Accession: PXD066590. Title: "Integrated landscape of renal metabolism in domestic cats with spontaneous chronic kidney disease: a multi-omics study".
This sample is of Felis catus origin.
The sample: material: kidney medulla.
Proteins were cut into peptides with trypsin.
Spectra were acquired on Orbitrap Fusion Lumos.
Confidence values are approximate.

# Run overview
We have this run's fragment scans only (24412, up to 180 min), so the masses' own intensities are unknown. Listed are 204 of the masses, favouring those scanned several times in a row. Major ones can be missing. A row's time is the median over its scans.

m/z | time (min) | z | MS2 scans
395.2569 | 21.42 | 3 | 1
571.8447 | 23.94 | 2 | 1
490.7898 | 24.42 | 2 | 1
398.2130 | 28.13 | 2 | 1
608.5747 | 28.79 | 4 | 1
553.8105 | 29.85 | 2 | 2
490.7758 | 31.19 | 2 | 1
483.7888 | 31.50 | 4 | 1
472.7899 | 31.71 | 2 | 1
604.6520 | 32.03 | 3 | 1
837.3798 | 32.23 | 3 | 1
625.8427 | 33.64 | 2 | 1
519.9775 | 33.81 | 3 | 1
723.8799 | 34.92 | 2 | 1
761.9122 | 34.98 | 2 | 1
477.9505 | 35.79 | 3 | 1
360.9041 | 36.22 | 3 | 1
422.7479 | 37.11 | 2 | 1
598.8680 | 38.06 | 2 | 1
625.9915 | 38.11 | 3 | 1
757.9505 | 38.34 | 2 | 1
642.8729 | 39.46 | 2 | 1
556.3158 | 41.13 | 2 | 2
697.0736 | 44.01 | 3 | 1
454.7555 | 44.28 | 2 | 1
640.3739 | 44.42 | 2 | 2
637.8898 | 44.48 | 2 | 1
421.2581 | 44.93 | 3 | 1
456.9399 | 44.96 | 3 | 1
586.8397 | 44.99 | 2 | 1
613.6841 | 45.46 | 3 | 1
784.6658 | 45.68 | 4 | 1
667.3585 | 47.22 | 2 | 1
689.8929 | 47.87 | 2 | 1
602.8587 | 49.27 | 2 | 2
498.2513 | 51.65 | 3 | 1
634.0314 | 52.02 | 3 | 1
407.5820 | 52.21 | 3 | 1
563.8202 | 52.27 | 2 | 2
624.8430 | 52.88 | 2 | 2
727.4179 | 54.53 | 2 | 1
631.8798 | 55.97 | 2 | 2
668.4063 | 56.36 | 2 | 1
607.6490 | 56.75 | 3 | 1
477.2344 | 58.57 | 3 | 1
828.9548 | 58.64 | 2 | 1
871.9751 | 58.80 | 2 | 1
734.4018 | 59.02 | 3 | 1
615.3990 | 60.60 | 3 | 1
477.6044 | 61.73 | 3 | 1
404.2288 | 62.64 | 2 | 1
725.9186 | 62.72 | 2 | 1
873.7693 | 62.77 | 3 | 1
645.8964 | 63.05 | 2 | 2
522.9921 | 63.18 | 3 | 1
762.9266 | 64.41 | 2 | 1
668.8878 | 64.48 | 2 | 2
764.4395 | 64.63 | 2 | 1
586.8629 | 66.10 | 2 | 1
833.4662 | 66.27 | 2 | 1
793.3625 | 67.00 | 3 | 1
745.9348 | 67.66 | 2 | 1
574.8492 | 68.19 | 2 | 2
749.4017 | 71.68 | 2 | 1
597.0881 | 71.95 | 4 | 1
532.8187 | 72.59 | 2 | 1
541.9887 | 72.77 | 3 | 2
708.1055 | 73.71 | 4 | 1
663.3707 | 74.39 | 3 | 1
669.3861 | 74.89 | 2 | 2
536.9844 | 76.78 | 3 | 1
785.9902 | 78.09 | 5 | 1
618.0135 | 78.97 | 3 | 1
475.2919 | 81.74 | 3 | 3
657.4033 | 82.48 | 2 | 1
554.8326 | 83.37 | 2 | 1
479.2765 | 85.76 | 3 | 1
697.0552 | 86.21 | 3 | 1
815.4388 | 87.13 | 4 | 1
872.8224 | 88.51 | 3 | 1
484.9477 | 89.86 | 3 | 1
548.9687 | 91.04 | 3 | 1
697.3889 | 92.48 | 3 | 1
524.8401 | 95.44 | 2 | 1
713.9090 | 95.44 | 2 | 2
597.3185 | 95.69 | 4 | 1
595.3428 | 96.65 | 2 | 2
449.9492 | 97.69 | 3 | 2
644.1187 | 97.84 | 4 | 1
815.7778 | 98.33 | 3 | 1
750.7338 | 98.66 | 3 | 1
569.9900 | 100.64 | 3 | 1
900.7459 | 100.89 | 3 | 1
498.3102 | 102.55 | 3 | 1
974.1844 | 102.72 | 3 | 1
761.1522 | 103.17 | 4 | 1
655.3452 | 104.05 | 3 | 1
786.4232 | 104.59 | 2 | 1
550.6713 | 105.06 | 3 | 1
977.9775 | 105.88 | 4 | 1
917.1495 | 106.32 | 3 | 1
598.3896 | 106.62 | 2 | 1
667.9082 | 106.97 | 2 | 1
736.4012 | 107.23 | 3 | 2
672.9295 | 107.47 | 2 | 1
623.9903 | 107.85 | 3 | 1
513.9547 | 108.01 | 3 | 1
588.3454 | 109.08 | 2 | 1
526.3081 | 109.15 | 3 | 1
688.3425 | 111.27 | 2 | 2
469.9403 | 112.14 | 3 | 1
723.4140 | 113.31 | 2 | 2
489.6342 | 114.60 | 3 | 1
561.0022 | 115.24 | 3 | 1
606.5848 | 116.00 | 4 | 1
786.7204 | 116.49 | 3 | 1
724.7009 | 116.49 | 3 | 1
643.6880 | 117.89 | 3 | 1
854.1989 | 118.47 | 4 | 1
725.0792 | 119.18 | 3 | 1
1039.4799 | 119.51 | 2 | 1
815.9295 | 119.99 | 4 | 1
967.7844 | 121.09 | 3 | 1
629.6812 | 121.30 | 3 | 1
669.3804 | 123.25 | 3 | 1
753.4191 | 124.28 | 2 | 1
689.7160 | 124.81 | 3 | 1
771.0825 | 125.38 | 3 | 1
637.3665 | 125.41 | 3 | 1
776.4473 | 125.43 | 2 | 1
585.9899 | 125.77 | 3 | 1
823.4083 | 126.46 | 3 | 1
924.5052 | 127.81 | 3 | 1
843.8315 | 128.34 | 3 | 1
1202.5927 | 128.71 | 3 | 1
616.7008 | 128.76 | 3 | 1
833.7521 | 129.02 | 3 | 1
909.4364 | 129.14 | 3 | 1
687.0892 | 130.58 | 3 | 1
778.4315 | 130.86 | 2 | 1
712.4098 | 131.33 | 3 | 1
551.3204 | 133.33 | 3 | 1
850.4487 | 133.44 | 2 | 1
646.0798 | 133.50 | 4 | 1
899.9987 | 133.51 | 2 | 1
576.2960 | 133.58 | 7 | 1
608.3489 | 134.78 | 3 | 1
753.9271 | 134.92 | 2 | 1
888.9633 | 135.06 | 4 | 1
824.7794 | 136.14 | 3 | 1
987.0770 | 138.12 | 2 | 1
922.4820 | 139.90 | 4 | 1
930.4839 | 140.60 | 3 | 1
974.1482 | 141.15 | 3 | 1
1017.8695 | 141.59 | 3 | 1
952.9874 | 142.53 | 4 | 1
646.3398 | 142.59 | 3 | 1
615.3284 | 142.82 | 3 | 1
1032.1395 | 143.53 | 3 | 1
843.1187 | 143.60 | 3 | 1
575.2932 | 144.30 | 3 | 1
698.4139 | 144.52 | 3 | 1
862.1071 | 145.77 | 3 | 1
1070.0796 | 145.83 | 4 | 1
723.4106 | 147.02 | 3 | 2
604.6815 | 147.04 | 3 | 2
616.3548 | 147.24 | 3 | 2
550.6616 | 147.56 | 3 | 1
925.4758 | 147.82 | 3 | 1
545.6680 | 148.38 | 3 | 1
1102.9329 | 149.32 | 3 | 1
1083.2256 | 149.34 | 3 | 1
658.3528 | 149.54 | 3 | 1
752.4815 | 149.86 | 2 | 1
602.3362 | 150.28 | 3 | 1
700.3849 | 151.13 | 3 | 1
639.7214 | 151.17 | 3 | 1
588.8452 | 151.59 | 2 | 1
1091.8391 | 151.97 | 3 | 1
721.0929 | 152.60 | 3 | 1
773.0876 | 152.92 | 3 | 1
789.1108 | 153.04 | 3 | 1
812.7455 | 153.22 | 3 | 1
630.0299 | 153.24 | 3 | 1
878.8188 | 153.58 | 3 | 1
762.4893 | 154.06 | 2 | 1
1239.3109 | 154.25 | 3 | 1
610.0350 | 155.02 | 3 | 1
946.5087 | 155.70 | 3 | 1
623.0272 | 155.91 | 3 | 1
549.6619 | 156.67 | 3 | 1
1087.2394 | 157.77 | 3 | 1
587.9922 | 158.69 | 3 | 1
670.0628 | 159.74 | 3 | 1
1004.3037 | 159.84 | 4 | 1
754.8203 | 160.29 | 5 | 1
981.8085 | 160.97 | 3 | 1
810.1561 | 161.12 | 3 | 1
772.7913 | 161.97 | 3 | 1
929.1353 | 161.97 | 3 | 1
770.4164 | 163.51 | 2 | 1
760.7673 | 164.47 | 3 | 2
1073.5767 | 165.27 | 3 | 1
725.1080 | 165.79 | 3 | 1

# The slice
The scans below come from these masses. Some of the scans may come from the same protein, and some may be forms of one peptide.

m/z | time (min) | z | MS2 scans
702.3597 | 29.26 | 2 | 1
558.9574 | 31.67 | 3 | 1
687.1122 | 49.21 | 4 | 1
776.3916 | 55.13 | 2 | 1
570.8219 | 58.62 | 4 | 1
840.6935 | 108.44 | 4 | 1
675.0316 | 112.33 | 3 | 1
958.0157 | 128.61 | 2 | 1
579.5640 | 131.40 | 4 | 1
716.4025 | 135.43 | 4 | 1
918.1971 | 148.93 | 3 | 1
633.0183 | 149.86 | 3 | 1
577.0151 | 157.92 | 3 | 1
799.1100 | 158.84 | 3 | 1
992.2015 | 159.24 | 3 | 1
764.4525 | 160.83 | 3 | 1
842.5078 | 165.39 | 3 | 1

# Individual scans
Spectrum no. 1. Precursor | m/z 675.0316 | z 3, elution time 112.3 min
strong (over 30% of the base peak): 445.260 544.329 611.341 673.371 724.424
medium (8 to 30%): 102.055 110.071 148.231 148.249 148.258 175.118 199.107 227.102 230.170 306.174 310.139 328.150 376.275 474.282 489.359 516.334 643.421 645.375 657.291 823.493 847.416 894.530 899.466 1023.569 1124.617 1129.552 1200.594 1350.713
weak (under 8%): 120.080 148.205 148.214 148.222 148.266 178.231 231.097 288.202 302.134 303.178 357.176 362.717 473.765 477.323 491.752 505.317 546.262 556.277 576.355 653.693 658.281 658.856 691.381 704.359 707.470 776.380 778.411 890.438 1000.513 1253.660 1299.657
Marked peaks:
y1 +R 175.118
y2 +I 288.202
y3 +W 474.282
y4 +H 611.341
y4 2+ 306.174
y5 +I 724.424
y5 2+ 362.717
y6 +V 823.493
y7 +A 894.530
y8 +E 1023.569
y9 +T 1124.617
y10 +E 1253.660
y11 +P 1350.713
b2 +[TMT6plex]-SQ 445.260
b3 +V 544.329
b4 +E 673.371
b6 +PE 899.466
b7 +T 1000.513
b8 +E 1129.552
b9 +A 1200.594
b10 +V 1299.657
a3 516.334
a4 645.375
EP-CO internal 199.107
EP internal 227.102
ET internal 231.097
TEA internal 302.134
PET-H2O internal 310.139
PET internal 328.150
QVE internal 357.176
E immonium 102.055
H immonium 110.071
cleaved tag 230.170
Leading candidate: [TMT6plex]-SQVEPETEAVIHWIR, 0.99

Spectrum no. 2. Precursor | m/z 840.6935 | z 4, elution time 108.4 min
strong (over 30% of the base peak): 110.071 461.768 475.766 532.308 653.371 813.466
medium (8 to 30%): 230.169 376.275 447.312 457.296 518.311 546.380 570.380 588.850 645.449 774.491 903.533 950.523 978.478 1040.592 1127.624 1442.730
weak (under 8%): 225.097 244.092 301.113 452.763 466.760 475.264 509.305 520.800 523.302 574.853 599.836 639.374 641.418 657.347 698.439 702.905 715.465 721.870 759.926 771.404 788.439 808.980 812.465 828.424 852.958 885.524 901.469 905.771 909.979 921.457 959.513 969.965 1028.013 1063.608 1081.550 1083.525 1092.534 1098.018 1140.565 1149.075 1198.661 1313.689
Marked peaks:
y1 +K[TMT6plex] 376.275
y2 +A 447.312
y3 +V 546.380
y4 +V 645.449
y5 +E 774.491
y6 +E 903.533
y7 +H 1040.592
y7 2+ 520.800
y8 +S 1127.624
y9 +A 1198.661
y9 2+ 599.836
y10 +D 1313.689
y10 2+ 657.347
y11 +E 1442.730
y11 2+ 721.870
y12 2+ +V 771.404
y13 2+ +N 828.424
y15 2+ +GE 921.457
y16 2+ +N 978.478
y17 2+ +V 1028.013
y18 2+ +E 1092.534
y19 2+ +I 1149.075
b3 +[TMT6plex]-AGV 457.296
b4 +L 570.380
b5 +A 641.418
b6 +G 698.439
b7 +D 813.466
b8 +H 950.523
b8 2+ 475.766
b9 +L 1063.608
b9 2+ 532.308
b10 2+ +I 588.850
b11 2+ +E 653.371
b12 2+ +V 702.905
b13 2+ +N 759.926
b14 2+ +G 788.439
b15 2+ +E 852.958
b16 2+ +N 909.979
b17 2+ +V 959.513
b19 2+ +ED 1081.550
b24 3+ 905.771
y6-H2O 885.524
y16-NH3 2+ 969.965
y18-H2O 2+ 1083.525
y19-NH3 2+ 1140.565
b8-H2O 2+ 466.760
b9-H2O 2+ 523.302
b16-NH3 2+ 901.469
SH internal 225.097
EN internal 244.092
NGE internal 301.113
H immonium 110.071
cleaved tag 230.169
Leading candidate: [TMT6plex]-AGVLAGDHLIEVNGENVEDASHEEVVAK[TMT6plex], 0.99

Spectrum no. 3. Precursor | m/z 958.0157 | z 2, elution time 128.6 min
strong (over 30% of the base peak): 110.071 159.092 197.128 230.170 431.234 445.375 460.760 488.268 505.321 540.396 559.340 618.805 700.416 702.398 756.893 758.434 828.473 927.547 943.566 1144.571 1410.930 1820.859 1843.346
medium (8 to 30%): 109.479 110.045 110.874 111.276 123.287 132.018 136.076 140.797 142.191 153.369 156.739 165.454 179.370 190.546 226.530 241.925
Marked peaks:
y4 431.234
y10 1144.571
b3 +[TMT6plex]-GSN 488.268
b5 +VI 700.416
b7 +AG 828.473
b8 +V 927.547
W immonium 159.092
cleaved tag 230.170
Leading candidate: [TMT6plex]-GSNVIAGVWLEEAGQR, 0.90

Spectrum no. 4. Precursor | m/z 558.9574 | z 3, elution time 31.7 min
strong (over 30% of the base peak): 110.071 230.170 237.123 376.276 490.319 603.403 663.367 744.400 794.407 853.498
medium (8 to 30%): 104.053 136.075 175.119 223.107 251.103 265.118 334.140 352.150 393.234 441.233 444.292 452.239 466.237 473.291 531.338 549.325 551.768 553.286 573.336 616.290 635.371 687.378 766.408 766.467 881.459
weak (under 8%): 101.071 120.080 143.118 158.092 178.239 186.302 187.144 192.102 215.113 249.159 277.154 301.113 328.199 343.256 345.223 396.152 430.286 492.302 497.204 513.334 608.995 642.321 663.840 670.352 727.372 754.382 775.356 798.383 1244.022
Marked peaks:
y1 +R 175.119
y3 +LG 345.223
y4 +V 444.292
y5 +E 573.336
y6 +N 687.378
y7 +G 744.400
y8 +H 881.459
y8 2+ 441.233
b1 +[TMT6plex]-Y 393.234
b2 +V 492.302
b3 +G 549.325
b4 +N 663.367
b5 +M 794.407
b6 2+ +H 466.237
b8 2+ +GN 551.768
b9 2+ +E 616.290
y1-NH3 158.092
y2-NH3 215.113
y3-NH3 328.199
y6-NH3 670.352
y7-NH3 727.372
a4 635.371
a5 766.408
p-NH3 3+ 553.286
GNE internal 301.113
M immonium 104.053
H immonium 110.071
Y immonium 136.075
cleaved tag 230.170
Leading candidate: [TMT6plex]-YVGNMHGNEVLGR, 0.99

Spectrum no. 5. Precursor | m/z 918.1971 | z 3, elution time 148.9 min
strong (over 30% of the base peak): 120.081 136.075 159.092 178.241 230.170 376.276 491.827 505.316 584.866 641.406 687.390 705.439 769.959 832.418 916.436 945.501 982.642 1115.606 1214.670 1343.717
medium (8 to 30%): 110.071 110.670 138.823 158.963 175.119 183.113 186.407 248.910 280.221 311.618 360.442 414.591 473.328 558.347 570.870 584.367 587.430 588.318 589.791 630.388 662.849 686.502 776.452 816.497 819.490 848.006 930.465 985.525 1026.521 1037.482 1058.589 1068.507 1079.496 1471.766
Marked peaks:
y1 +R 175.119
y7 832.418
y8 +L 945.501
y9 +I 1058.589
y10 +G 1115.606
y11 +V 1214.670
y12 +E 1343.717
y13 +Q 1471.766
y17 2+ 985.525
b1 +[TMT6plex]-K[TMT6plex] 587.430
b2 +V 686.502
b5 +PAQ 982.642
b5 2+ 491.827
b6 2+ +W 584.866
b7 2+ +L 641.406
b8 2+ +Q 705.439
b9 2+ +E 769.959
b10 2+ +V 819.490
b11 2+ +G 848.006
W immonium 159.092
cleaved tag 230.170
Leading candidate: [TMT6plex]-K[TMT6plex]VPAQWLQEVGILSAEELQR, 0.99

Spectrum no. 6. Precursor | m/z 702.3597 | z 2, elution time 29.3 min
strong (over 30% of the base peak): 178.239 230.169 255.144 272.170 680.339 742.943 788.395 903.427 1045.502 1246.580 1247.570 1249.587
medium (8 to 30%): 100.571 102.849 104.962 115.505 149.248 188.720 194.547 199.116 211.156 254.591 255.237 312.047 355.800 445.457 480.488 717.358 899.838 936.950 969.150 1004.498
Marked peaks:
y2 +PR 272.170
y6 788.395
y9 +GAE 1045.502
b5 717.358
b6 +W 903.427
b7 +T 1004.498
y2-NH3 255.144
cleaved tag 230.169
Leading candidate: [TMT6plex]-EGAETWTQPR, 0.99

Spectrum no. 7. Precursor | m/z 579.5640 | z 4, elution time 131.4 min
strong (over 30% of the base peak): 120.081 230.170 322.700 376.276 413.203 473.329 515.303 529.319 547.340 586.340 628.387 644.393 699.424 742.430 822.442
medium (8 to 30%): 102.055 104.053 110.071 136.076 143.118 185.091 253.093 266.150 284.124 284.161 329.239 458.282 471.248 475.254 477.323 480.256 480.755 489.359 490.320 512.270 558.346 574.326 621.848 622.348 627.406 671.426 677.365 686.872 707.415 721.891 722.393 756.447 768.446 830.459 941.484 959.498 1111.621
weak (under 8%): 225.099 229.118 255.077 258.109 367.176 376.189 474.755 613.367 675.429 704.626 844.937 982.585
Marked peaks:
y1 +K[TMT6plex] 376.276
y2 +T 477.323
y4 +TE 707.415
y5 +D 822.442
y6 +H 959.498
y6 2+ 480.256
y9 2+ +GII 621.848
y11 2+ +AE 721.891
b1 +[TMT6plex]-V 329.239
b2 +E 458.282
b3 +A 529.319
b4 +V 628.387
b5 +N 742.430
y6-H2O 941.484
y6-H2O 2+ 471.248
y10-H2O 2+ 677.365
AEG internal 258.109
E immonium 102.055
M immonium 104.053
H immonium 110.071
cleaved tag 230.170
y9 2+ isotope 622.348
y11 2+ isotope 722.393
Leading candidate: [TMT6plex]-VEAVNMAEGIIHDTETK[TMT6plex], 0.99

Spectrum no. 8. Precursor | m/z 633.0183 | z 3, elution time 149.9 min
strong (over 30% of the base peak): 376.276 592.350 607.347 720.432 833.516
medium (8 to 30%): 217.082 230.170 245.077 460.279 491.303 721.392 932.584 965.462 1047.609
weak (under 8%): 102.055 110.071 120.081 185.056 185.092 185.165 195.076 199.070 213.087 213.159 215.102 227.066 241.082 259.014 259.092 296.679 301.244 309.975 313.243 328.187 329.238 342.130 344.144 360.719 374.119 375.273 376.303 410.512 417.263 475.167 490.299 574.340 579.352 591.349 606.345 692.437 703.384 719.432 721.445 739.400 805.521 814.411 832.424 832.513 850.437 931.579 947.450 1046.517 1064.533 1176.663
Marked peaks:
y1 +K[TMT6plex] 376.276
y2 +D 491.303
y3 +T 592.350
y3 2+ 296.679
y4 +E 721.392
y5 +E 850.437
y6 +D 965.462
y7 +V 1064.533
b1 +[TMT6plex]-V 329.238
b2 +M 460.279
b3 +F 607.347
b4 +L 720.432
b5 +L 833.516
b6 +V 932.584
b7 +D 1047.609
b8 +E 1176.663
y3-H2O 574.340
y4-H2O 703.384
y5-H2O 832.424
y6-H2O 947.450
y7-H2O 1046.517
a1 301.244
a3 579.352
a4 692.437
a5 805.521
LV-CO internal 185.165
TD-H2O internal 199.070
LV internal 213.159
VD internal 215.102
TD internal 217.082
DE-H2O internal 227.066
EE-H2O internal 241.082
DE internal 245.077
EE internal 259.092
LVD internal 328.187
VDE internal 344.144
DEE internal 374.119
DEET internal 475.167
E immonium 102.055
F immonium 120.081
cleaved tag 230.170
Leading candidate: [TMT6plex]-VMFLLVDEETDK[TMT6plex], 0.99

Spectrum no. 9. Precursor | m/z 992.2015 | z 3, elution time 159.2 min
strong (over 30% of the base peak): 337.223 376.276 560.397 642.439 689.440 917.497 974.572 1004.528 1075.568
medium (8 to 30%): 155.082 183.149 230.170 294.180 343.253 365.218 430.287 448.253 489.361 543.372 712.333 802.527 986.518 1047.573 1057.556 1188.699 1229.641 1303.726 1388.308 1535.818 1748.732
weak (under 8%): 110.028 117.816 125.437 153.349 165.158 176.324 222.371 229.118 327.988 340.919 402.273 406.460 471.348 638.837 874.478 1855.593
Marked peaks:
y1 +K[TMT6plex] 376.276
y2 +L 489.361
y3 +A 560.397
y4 +E 689.440
y5 +L 802.527
y7 +GD 974.572
y9 +LT 1188.699
y10 +D 1303.726
y12 +TM 1535.818
b1 +[TMT6plex]-L 343.253
b2 +S 430.287
b3 +L 543.372
b4 +V 642.439
b6 +C[Carbamidomethyl]D 917.497
b7 +S 1004.528
b8 +A 1075.568
b10 +PG 1229.641
y2-H2O 471.348
b8-H2O 1057.556
a8 1047.573
p-NH3 3+ 986.518
PG internal 155.082
DL internal 229.118
PGPI internal 365.218
cleaved tag 230.170
Leading candidate: [TMT6plex]-LSLVC[Carbamidomethyl]DSAPGPITMDLTGDLEALK[TMT6plex], 0.99

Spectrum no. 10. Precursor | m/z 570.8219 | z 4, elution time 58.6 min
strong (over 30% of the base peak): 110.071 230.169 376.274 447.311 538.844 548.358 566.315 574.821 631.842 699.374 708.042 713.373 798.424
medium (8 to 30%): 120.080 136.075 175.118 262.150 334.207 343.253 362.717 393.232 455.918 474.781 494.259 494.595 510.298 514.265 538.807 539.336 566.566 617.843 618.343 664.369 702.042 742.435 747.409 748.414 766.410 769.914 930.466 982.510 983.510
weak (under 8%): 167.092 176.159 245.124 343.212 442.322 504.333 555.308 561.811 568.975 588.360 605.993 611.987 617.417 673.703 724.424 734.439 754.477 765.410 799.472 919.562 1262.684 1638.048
Marked peaks:
y1 +K[TMT6plex] 376.274
y2 +A 447.311
y3 +T 548.358
y4 2+ +H 343.212
y5 +G 742.435
b4 2+ 474.781
b5 2+ +A 510.298
b6 2+ +E 574.821
b7 +N 1262.684
b7 2+ 631.842
b8 2+ +Y 713.373
b9 2+ +L 769.914
b10 2+ +G 798.424
b12 3+ +HT 611.987
y4-H2O 2+ 334.207
y5-H2O 724.424
y5-H2O 2+ 362.717
p-H2O 4+ 566.315
p-NH3 4+ 566.566
H immonium 110.071
Y immonium 136.075
cleaved tag 230.169
Leading candidate: [TMT6plex]-MK[TMT6plex]ETAENYLGHTAK[TMT6plex], 0.99

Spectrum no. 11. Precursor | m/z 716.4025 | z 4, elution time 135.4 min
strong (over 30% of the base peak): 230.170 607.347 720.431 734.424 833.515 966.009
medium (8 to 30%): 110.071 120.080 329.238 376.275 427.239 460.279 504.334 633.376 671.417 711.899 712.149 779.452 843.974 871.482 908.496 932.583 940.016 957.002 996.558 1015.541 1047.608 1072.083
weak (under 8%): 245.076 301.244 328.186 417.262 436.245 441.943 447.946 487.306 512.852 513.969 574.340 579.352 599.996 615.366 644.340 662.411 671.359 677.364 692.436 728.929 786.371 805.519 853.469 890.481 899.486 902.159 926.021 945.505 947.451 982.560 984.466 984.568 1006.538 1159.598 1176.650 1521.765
Relative to scan 8, this peptide measures about 965.55 Da heavier. The peaks in common include that scan's b2, b3, b4, b5, b6, b7, b8 and y1. Shifted by that mass, divided by the ion's charge: that scan's y3 2+ to 779.452 (y9 2+ here).
Marked peaks:
y1 +K[TMT6plex] 376.275
y2 +Q 504.334
y3 +E 633.376
y4 +T 734.424
y5 +H 871.482
y5 2+ 436.245
y6 +L 984.568
y7 2+ +K[TMT6plex] 671.417
y7 3+ 447.946
y8 2+ +D 728.929
y9 2+ +T 779.452
y10 2+ +E 843.974
y11 2+ +E 908.496
y12 2+ +D 966.009
y12 3+ 644.340
y13 2+ +V 1015.541
y13 3+ 677.364
y14 2+ +L 1072.083
b1 +[TMT6plex]-V 329.238
b2 +M 460.279
b3 +F 607.347
b4 +L 720.431
b5 +L 833.515
b6 +V 932.583
b7 +D 1047.608
b8 +E 1176.650
b11 +ETD 1521.765
b12 2+ +K[TMT6plex] 940.016
b13 2+ +L 996.558
y2-NH3 487.306
y3-H2O 615.366
y5-H2O 853.469
y5-H2O 2+ 427.239
y7-H2O 2+ 662.411
y11-H2O 2+ 899.486
y12-H2O 2+ 957.002
y13-H2O 2+ 1006.538
a1 301.244
a3 579.352
a4 692.436
a5 805.519
p-H2O 4+ 711.899
p-NH3 4+ 712.149
DE internal 245.076
LVD internal 328.186
TDK[TMT6plex] internal 574.340
H immonium 110.071
F immonium 120.080
cleaved tag 230.170
Leading candidate: [TMT6plex]-VMFLLVDEETDK[TMT6plex]LHTEQK[TMT6plex], 0.99

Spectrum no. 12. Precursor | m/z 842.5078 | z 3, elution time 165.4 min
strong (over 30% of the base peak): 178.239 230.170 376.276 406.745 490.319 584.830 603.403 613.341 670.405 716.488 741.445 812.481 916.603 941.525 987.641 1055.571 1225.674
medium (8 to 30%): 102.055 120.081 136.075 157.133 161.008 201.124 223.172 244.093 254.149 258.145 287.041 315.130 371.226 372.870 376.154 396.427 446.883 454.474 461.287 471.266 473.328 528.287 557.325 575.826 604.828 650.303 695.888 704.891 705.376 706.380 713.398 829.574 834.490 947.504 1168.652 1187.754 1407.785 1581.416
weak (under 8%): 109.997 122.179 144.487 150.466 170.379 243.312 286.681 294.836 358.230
Marked peaks:
y1 +K[TMT6plex] 376.276
y2 +N 490.319
y3 +L 603.403
y4 +L 716.488
y5 +L 829.574
y6 +S 916.603
y7 +A 987.641
y9 +SL 1187.754
b1 +[TMT6plex]-Q 358.230
b3 +AQ 557.325
b4 +L 670.405
b5 +A 741.445
b6 +A 812.481
b7 +E 941.525
b8 +N 1055.571
b9 +L 1168.652
b10 +G 1225.674
b12-H2O 1407.785
IS internal 201.124
EN internal 244.093
GIS internal 258.145
AEN internal 315.130
LGIS internal 371.226
E immonium 102.055
cleaved tag 230.170
Leading candidate: [TMT6plex]-QAQLAAENLGISLASLLLNK[TMT6plex], 0.99

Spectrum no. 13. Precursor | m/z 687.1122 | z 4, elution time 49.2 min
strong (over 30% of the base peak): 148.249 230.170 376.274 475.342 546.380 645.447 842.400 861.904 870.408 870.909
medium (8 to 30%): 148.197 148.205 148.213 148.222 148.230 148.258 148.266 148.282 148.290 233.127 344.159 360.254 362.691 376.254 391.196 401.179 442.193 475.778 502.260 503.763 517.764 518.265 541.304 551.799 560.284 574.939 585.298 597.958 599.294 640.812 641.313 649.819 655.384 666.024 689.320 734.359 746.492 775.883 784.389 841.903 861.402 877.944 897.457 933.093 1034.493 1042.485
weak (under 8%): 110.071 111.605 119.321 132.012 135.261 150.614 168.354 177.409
Marked peaks:
y1 +K[TMT6plex] 376.274
y2 +V 475.342
y3 +A 546.380
y4 +V 645.447
y5 +T 746.492
b4 560.284
b7 +HTV 897.457
b8 2+ +H 517.764
b9 2+ +Y 599.294
b10 2+ +T 649.819
b13 2+ +PAT 784.389
b14 2+ +D 841.903
b15 2+ +G 870.408
b10-H2O 2+ 640.812
b15-H2O 2+ 861.402
PATDG internal 442.193
H immonium 110.071
cleaved tag 230.170
b10-H2O 2+ isotope 641.313
b15-H2O 2+ isotope 861.904
b15 2+ isotope 870.909
Leading candidate: [TMT6plex]-GDGTHTVHYTPATDGPYTVAVK[TMT6plex], 0.99

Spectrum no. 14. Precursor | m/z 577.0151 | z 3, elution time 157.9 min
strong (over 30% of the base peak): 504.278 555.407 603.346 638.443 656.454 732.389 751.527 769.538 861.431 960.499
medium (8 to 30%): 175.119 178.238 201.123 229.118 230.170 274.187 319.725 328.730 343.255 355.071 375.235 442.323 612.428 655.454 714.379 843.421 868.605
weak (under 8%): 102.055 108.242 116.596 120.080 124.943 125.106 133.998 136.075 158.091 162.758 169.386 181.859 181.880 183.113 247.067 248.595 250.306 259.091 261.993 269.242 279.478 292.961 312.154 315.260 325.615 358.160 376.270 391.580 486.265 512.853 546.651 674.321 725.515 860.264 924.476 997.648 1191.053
Marked peaks:
y1 +R 175.119
y2 +V 274.187
y3 +T 375.235
y4 +E 504.278
y5 +V 603.346
y6 +E 732.389
y7 +E 861.431
y8 +V 960.499
b1 +[TMT6plex]-I 343.255
b2 +V 442.323
b3 +I 555.407
b4 +T 656.454
b5 +I 769.538
b6 +V 868.605
b7 +E 997.648
y1-NH3 158.091
y4-H2O 486.265
y6-H2O 714.379
y7-H2O 843.421
b4-H2O 638.443
b5-H2O 751.527
a1 315.260
TV-H2O internal 183.113
TV internal 201.123
VE internal 229.118
EE internal 259.091
VEE internal 358.160
E immonium 102.055
cleaved tag 230.170
Leading candidate: [TMT6plex]-IVITIVEEVETVR, 0.99

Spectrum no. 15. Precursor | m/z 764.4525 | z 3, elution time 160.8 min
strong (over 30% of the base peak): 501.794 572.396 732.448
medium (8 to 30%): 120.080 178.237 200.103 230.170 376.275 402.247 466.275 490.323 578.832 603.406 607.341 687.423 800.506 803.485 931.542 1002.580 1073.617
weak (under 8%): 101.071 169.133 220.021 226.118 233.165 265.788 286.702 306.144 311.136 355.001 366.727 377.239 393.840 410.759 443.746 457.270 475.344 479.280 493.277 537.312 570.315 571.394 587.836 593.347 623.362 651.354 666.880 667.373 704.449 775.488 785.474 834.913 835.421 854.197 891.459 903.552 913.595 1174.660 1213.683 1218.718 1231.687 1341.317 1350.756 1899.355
Marked peaks:
y1 +K[TMT6plex] 376.275
y2 +V 475.344
y3 +P 572.396
y3 2+ 286.702
y4 +D 687.423
y5 +L 800.506
y6 +L 913.595
y9 +TGF 1218.718
b1 +[TMT6plex]-F 377.239
b2 +L 490.323
b3 +L 603.406
b4 +E 732.448
b5 +A 803.485
b6 +Q 931.542
b7 +A 1002.580
b8 +A 1073.617
b9 +T 1174.660
b10 +G 1231.687
b5-H2O 785.474
b10-H2O 1213.683
a4 704.449
a5 775.488
a6 903.552
AQ internal 200.103
TGF internal 306.144
Q immonium 101.071
F immonium 120.080
cleaved tag 230.170
Leading candidate: [TMT6plex]-FLLEAQAATGFLLDPVK[TMT6plex], 0.99

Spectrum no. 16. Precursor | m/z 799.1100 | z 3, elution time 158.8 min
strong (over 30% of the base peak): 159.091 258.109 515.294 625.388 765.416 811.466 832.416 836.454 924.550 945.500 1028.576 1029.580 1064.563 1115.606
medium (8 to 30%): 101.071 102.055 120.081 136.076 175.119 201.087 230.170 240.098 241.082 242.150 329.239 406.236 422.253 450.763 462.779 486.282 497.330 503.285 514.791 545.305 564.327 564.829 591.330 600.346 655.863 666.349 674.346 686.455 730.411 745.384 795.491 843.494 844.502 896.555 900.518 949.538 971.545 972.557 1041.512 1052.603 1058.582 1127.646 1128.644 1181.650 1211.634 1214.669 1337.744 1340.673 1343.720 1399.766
Relative to scan 5, the neutral mass is about 357.26 Da lighter. Recurring here: that scan's y1, y7, y8, y9, y10, y11 and y12. Moved by the same mass: that scan's b2 to 329.239 (b1 here), b5 to 625.388 (b4 here).
Marked peaks:
y1 +R 175.119
y4 +ELQ 545.305
y5 +E 674.346
y6 +A 745.384
y7 +S 832.416
y8 +L 945.500
y9 +I 1058.582
y10 +G 1115.606
y11 +V 1214.669
y12 +E 1343.720
b1 +[TMT6plex]-V 329.239
b3 +PA 497.330
b4 +Q 625.388
b5 +W 811.466
b6 +L 924.550
b7 +Q 1052.603
b8 +E 1181.650
b10 +VG 1337.744
a6 896.555
AE internal 201.087
QE-H2O internal 240.098
LQ internal 242.150
QE internal 258.109
Q immonium 101.071
E immonium 102.055
W immonium 159.091
cleaved tag 230.170
Leading candidate: [TMT6plex]-VPAQWLQEVGILSAEELQR, 0.99

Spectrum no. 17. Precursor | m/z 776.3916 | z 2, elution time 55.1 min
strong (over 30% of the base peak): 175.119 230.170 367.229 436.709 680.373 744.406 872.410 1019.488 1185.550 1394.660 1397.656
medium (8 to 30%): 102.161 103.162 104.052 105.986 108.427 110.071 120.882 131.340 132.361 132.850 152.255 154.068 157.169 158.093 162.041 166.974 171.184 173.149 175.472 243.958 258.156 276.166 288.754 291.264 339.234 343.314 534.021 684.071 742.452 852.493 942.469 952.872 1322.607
Marked peaks:
y1 +R 175.119
y2 +T 276.166
y6 680.373
y8 +FD 942.469
y10 +NE 1185.550
b1 +[TMT6plex]-H 367.229
b5 872.410
b5 2+ 436.709
y1-NH3 158.093
y2-H2O 258.156
a1 339.234
H immonium 110.071
cleaved tag 230.170
Leading candidate: [TMT6plex]-HNEFDFISGTR, 0.99

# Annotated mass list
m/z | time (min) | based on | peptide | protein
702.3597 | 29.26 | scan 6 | [TMT6plex]-EGAETWTQPR | PDZK1
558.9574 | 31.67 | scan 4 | [TMT6plex]-YVGNMHGNEVLGR | ERLIN1
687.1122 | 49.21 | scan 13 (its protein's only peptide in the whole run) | [TMT6plex]-GDGTHTVHYTPATDGPYTVAVK[TMT6plex] | FLNC (rests on one peptide)
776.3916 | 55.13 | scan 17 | [TMT6plex]-HNEFDFISGTR | PAPSS2
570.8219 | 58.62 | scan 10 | [TMT6plex]-MK[TMT6plex]ETAENYLGHTAK[TMT6plex] | HSPA9
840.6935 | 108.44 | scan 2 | [TMT6plex]-AGVLAGDHLIEVNGENVEDASHEEVVAK[TMT6plex] | PDZK1
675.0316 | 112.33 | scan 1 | [TMT6plex]-SQVEPETEAVIHWIR | ERLIN1
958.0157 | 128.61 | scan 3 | [TMT6plex]-GSNVIAGVWLEEAGQR | PYGM
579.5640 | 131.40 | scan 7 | [TMT6plex]-VEAVNMAEGIIHDTETK[TMT6plex] | HSPA9
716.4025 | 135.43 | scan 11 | [TMT6plex]-VMFLLVDEETDK[TMT6plex]LHTEQK[TMT6plex] | PDZK1
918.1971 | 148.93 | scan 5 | [TMT6plex]-K[TMT6plex]VPAQWLQEVGILSAEELQR | PYGM
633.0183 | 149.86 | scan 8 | [TMT6plex]-VMFLLVDEETDK[TMT6plex] | PDZK1
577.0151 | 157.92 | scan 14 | [TMT6plex]-IVITIVEEVETVR | PYGM
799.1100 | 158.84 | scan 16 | [TMT6plex]-VPAQWLQEVGILSAEELQR | PYGM
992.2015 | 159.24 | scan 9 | [TMT6plex]-LSLVC[Carbamidomethyl]DSAPGPITMDLTGDLEALK[TMT6plex] | ARHGDIB
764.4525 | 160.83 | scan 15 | [TMT6plex]-FLLEAQAATGFLLDPVK[TMT6plex] | PYGM
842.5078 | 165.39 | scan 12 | [TMT6plex]-QAQLAAENLGISLASLLLNK[TMT6plex] | HMBS

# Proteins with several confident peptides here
- Scans 1 and 4: 2 peptides of Peptidase M14 domain-containing protein (ERLIN1, A0ABI7YKW1). These scans cover residues 81-93 and 191-205 of its 492 residues.
- Scans 2, 6, 8 and 11: 4 peptides of PDZ domain-containing protein (PDZK1, A0ABI7ZKX1). These scans cover residues 200-209, 247-274 and 282-299 of its 592 residues.
- Scans 3, 5, 14, 15 and 16: 5 peptides of Plectin (PYGM, A0ABI7VTX6). These scans cover residues 3038-3057, 3408-3423, 3673-3685 and 4108-4124 of its 4933 residues.
- Scans 7 and 10: 2 peptides of Stress-70 protein, mitochondrial (HSPA9, A0ABI7Z9Y6). These scans cover residues 174-187 and 579-595 of its 679 residues.